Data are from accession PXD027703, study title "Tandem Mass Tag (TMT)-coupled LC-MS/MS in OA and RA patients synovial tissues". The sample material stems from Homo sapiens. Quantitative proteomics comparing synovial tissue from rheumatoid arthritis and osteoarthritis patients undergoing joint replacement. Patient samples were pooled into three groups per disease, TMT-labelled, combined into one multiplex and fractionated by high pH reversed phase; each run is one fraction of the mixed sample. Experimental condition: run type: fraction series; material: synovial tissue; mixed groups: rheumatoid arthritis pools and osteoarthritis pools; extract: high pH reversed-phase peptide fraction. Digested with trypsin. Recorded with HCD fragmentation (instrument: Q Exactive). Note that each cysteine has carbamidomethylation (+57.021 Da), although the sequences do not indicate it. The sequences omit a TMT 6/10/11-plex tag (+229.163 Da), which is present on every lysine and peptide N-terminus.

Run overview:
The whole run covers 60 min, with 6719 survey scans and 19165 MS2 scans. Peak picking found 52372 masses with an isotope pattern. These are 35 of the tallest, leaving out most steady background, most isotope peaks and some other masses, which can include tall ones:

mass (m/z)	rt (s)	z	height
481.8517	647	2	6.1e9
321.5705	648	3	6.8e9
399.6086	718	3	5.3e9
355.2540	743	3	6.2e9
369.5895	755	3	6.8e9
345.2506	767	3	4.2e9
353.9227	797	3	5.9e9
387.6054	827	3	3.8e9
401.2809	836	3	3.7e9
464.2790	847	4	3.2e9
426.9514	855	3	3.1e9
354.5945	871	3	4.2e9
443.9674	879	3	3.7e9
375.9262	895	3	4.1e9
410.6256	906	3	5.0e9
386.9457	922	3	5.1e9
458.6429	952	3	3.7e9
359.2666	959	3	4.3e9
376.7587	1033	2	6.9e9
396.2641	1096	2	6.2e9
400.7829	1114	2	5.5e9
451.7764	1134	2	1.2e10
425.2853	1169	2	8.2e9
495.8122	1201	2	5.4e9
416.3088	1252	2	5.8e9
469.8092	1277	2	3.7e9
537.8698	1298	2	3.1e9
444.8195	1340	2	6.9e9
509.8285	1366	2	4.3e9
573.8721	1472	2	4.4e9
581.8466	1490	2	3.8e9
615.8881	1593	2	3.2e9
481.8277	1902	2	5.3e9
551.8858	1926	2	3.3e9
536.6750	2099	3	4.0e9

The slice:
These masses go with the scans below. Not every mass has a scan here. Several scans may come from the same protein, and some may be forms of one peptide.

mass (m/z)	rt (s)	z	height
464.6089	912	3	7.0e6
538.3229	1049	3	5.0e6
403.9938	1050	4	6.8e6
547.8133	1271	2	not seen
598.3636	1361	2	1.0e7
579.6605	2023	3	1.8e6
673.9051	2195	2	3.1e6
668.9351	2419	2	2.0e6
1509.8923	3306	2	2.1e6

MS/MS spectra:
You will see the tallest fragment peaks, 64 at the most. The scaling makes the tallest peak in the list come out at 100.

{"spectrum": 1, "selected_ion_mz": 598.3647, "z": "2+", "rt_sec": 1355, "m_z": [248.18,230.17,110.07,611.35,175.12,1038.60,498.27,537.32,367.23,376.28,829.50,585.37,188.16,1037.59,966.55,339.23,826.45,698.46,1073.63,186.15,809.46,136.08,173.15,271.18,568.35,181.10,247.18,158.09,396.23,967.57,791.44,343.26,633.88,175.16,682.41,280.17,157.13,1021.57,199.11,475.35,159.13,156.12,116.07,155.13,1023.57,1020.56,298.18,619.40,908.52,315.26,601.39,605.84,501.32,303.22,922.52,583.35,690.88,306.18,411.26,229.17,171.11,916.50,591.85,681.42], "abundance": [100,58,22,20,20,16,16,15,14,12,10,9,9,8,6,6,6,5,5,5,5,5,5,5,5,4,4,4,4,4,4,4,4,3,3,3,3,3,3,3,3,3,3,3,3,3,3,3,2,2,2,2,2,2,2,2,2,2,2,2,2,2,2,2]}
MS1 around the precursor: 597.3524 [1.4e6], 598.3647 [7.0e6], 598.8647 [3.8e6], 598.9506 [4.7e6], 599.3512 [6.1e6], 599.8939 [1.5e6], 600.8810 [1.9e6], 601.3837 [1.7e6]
Putative peptide: HMLPTVLR
Reliability: 0.99
Ions assigned:
- y1+, 175.12
- y5+, 585.37
- y6+, 698.46
- y7+, 829.50
- b1+, 367.23
- b2+, 498.27
- b3+, 611.35
- b5+, 809.46
- b6+, 908.52
- y1-NH3+, 158.09
- y2-NH3+, 271.18
- y5-NH3+, 568.35
- y6-NH3+, 681.42
- b5-H2O+, 791.44
- b5-H2O++, 396.23
- a1+, 339.23
- a3+, 583.35
- int. PTV-H2O, 280.17
- int. PTV, 298.18
- int. LPTV, 411.26
- imm. H, 110.07
- whole tag, 230.17

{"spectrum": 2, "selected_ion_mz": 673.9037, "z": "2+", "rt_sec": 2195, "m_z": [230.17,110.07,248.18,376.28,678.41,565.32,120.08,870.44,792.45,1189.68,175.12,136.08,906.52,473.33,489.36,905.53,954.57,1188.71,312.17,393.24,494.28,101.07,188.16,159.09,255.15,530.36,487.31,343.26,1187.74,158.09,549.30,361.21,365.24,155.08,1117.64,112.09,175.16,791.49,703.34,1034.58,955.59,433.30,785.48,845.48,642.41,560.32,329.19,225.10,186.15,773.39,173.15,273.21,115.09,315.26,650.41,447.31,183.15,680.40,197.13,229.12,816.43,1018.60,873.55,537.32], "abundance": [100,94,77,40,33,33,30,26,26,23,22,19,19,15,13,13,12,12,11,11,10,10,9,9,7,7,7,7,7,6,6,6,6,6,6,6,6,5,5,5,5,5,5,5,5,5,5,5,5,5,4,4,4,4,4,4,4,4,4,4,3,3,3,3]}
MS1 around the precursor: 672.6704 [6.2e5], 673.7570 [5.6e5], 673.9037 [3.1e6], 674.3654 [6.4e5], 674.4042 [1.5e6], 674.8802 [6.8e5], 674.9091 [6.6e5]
Putative peptide: YTALNLIGPR
Reliability: 0.99
Ions assigned:
- y1+, 175.12
- y3+, 329.19
- y9+, 954.57
- b1+, 393.24
- b2+, 494.28
- b3+, 565.32
- b4+, 678.41
- b5+, 792.45
- b6+, 905.53
- y1-NH3+, 158.09
- y2-NH3+, 255.15
- y3-NH3+, 312.17
- a1+, 365.24
- a3+, 537.32
- a4+, 650.41
- imm. R-NH3, 112.09
- imm. Y, 136.08
- whole tag, 230.17

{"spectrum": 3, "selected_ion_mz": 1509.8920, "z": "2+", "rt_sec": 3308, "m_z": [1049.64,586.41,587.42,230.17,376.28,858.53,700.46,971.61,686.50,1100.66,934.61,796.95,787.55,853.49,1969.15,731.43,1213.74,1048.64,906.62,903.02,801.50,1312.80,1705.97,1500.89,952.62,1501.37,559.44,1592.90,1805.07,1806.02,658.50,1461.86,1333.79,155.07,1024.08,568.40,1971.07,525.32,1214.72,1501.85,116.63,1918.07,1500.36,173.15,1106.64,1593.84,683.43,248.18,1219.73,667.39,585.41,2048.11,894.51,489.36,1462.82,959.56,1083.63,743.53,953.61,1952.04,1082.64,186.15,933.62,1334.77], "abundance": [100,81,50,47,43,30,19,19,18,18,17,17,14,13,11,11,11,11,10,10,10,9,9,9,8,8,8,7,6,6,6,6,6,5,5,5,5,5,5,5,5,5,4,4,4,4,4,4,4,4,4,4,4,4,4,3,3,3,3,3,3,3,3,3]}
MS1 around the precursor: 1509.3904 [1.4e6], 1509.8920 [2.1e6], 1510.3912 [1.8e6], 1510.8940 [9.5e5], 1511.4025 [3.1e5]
Putative peptide: KVTFN[Deamidated]GLNQMIVIELGTNPLK isolated at M+1
Reliability: 0.90
Ions assigned:
- y1+, 376.28
- y2+, 489.36
- y3+, 586.41
- y4+, 700.46
- y5+, 801.50
- y6+, 858.53
- y7+, 971.61
- y8+, 1100.66
- y9+, 1213.74
- y10+, 1312.80
- y16+, 1969.15
- b1+, 587.42
- b2+, 686.50
- b3+, 787.55
- b4+, 934.61
- b5+, 1049.64
- b8+, 1333.79
- b9+, 1461.86
- b10+, 1592.90
- b10++, 796.95
- b11+, 1705.97
- b11++, 853.49
- b12++, 903.02
- b13++, 959.56
- b14++, 1024.08
- y3-H2O+, 568.40
- y4-NH3+, 683.43
- y7-H2O+, 953.61
- y8-H2O+, 1082.64
- y8-NH3+, 1083.63
- b12-NH3++, 894.51
- a1+, 559.44
- a2+, 658.50
- a4+, 906.62
- precursor-NH3++, 1500.89
- whole tag, 230.17

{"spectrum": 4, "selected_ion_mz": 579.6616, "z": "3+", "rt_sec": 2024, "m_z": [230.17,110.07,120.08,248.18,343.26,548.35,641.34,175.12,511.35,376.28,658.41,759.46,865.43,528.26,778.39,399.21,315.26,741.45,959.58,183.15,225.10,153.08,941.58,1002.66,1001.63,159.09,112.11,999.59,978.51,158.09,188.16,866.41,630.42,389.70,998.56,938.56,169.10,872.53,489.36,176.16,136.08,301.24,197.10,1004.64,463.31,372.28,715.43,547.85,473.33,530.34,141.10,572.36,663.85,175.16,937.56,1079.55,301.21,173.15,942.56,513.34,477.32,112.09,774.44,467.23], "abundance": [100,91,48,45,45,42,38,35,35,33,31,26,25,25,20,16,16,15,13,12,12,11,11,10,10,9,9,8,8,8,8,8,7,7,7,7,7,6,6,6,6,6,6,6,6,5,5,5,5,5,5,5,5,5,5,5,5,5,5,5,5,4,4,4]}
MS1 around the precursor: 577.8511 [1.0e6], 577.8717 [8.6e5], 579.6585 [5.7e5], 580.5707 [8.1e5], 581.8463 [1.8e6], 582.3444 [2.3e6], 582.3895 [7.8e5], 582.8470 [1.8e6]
Putative peptide: LPAFTLSHLESHR
Reliability: 0.99
Ions assigned:
- y1+, 175.12
- y3+, 399.21
- y4+, 528.26
- y5+, 641.34
- y6+, 778.39
- y6++, 389.70
- y7+, 865.43
- y8+, 978.51
- y9+, 1079.55
- b1+, 343.26
- b3+, 511.35
- b4+, 658.41
- b5+, 759.46
- b7+, 959.58
- y1-NH3+, 158.09
- b5-H2O+, 741.45
- b7-H2O+, 941.58
- a1+, 315.26
- a4+, 630.42
- int. PA-CO, 141.10
- int. PA, 169.10
- int. SH-CO, 197.10
- int. SH, 225.10
- int. SHLE, 467.23
- imm. H, 110.07
- imm. R-NH3, 112.09
- imm. F, 120.08
- whole tag, 230.17

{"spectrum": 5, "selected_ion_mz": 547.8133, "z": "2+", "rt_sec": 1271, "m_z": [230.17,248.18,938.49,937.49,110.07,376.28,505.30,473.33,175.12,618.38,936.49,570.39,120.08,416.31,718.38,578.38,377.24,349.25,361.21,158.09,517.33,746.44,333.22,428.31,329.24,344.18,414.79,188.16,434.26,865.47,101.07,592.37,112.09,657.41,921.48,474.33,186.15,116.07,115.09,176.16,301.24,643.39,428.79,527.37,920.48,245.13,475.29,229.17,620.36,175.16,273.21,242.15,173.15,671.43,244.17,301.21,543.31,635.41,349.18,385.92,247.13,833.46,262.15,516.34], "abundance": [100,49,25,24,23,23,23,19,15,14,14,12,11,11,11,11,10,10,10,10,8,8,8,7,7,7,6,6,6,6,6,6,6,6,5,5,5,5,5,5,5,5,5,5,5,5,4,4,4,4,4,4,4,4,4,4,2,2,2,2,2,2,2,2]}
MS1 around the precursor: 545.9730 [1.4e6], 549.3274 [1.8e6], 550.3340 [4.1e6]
Putative peptide: FGALQSSR
Reliability: 0.99
Ions assigned:
- y1+, 175.12
- y2+, 262.15
- y3+, 349.18
- y7+, 718.38
- b1+, 377.24
- b2+, 434.26
- b3+, 505.30
- b4+, 618.38
- b5+, 746.44
- y1-NH3+, 158.09
- y2-NH3+, 245.13
- a1+, 349.25
- int. GAL, 242.15
- imm. Q, 101.07
- imm. R-NH3, 112.09
- imm. F, 120.08
- whole tag, 230.17

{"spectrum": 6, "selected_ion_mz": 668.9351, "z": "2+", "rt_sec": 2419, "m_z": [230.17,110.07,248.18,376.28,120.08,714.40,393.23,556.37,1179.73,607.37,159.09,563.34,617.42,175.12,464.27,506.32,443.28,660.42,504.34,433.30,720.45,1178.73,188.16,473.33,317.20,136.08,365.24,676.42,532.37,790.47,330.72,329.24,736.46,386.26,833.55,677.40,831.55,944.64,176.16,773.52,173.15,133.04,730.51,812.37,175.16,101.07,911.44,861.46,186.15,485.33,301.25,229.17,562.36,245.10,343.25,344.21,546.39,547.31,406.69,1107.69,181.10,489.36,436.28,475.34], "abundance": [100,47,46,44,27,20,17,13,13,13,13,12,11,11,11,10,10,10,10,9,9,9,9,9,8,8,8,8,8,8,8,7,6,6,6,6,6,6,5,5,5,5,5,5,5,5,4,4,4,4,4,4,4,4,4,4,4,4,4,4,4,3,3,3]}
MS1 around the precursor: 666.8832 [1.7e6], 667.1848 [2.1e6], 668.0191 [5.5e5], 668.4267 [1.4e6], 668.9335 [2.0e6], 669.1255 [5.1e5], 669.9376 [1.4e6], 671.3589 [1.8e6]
Putative peptide: YLTILQK
Reliability: 0.99
Ions assigned:
- y1+, 376.28
- y2+, 504.34
- y3+, 617.42
- y4+, 730.51
- y5+, 831.55
- y6+, 944.64
- b1+, 393.23
- b2+, 506.32
- b3+, 607.37
- b4+, 720.45
- a1+, 365.24
- precursor-NH3++, 660.42
- imm. Q, 101.07
- imm. Y, 136.08
- whole tag, 230.17

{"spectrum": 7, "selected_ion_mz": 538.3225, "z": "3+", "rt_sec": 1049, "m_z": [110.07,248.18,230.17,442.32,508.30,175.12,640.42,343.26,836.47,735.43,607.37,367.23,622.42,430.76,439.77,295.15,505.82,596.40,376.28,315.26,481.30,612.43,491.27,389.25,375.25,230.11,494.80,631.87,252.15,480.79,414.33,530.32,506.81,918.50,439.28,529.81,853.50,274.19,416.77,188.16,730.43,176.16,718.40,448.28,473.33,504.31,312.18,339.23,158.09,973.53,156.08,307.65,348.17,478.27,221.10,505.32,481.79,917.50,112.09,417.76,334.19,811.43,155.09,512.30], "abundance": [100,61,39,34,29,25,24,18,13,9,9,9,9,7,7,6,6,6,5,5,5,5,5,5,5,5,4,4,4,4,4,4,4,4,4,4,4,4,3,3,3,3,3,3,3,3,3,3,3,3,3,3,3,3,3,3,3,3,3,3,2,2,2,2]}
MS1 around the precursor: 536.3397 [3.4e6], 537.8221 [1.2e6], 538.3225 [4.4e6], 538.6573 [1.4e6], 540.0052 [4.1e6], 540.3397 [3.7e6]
Putative peptide: LVPTHTQVPVHR
Reliability: 0.99
Ions assigned:
- y1+, 175.12
- y2+, 312.18
- y4+, 508.30
- y5+, 607.37
- y6+, 735.43
- y7+, 836.47
- y8+, 973.53
- b1+, 343.26
- b2+, 442.32
- b4+, 640.42
- b5++, 389.25
- b6++, 439.77
- y1-NH3+, 158.09
- y2-NH3+, 295.15
- y4-NH3+, 491.27
- y6-NH3+, 718.40
- y8-H2O++, 478.27
- b4-H2O+, 622.42
- b6-H2O++, 430.76
- b7-H2O++, 494.80
- a1+, 315.26
- a2+, 414.33
- a4+, 612.43
- int. TQ, 230.11
- int. PVH, 334.19
- imm. H, 110.07
- imm. R-NH3, 112.09
- whole tag, 230.17

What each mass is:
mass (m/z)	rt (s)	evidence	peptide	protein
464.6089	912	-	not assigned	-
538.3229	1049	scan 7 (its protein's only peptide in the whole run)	LVPTHTQVPVHR	SNX18 (rests on one peptide)
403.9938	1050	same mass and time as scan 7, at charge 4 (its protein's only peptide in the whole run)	LVPTHTQVPVHR	SNX18 (rests on one peptide)
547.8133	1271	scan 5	FGALQSSR	PDPR
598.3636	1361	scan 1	HMLPTVLR	PPP2R1A
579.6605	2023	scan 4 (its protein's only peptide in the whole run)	LPAFTLSHLESHR	NCLN (rests on one peptide)
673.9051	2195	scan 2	YTALNLIGPR	PDPR
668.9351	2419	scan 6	YLTILQK	NAIP
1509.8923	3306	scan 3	KVTFN[Deamidated]GLNQMIVIELGTNPLK isolated at M+1	DCN

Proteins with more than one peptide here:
- Scans 2 and 5: 2 peptides of Pyruvate dehydrogenase phosphatase regulatory subunit, mitochondrial (PDPR, Q8NCN5). These scans cover residues 420-427 and 621-630 of its 879 residues.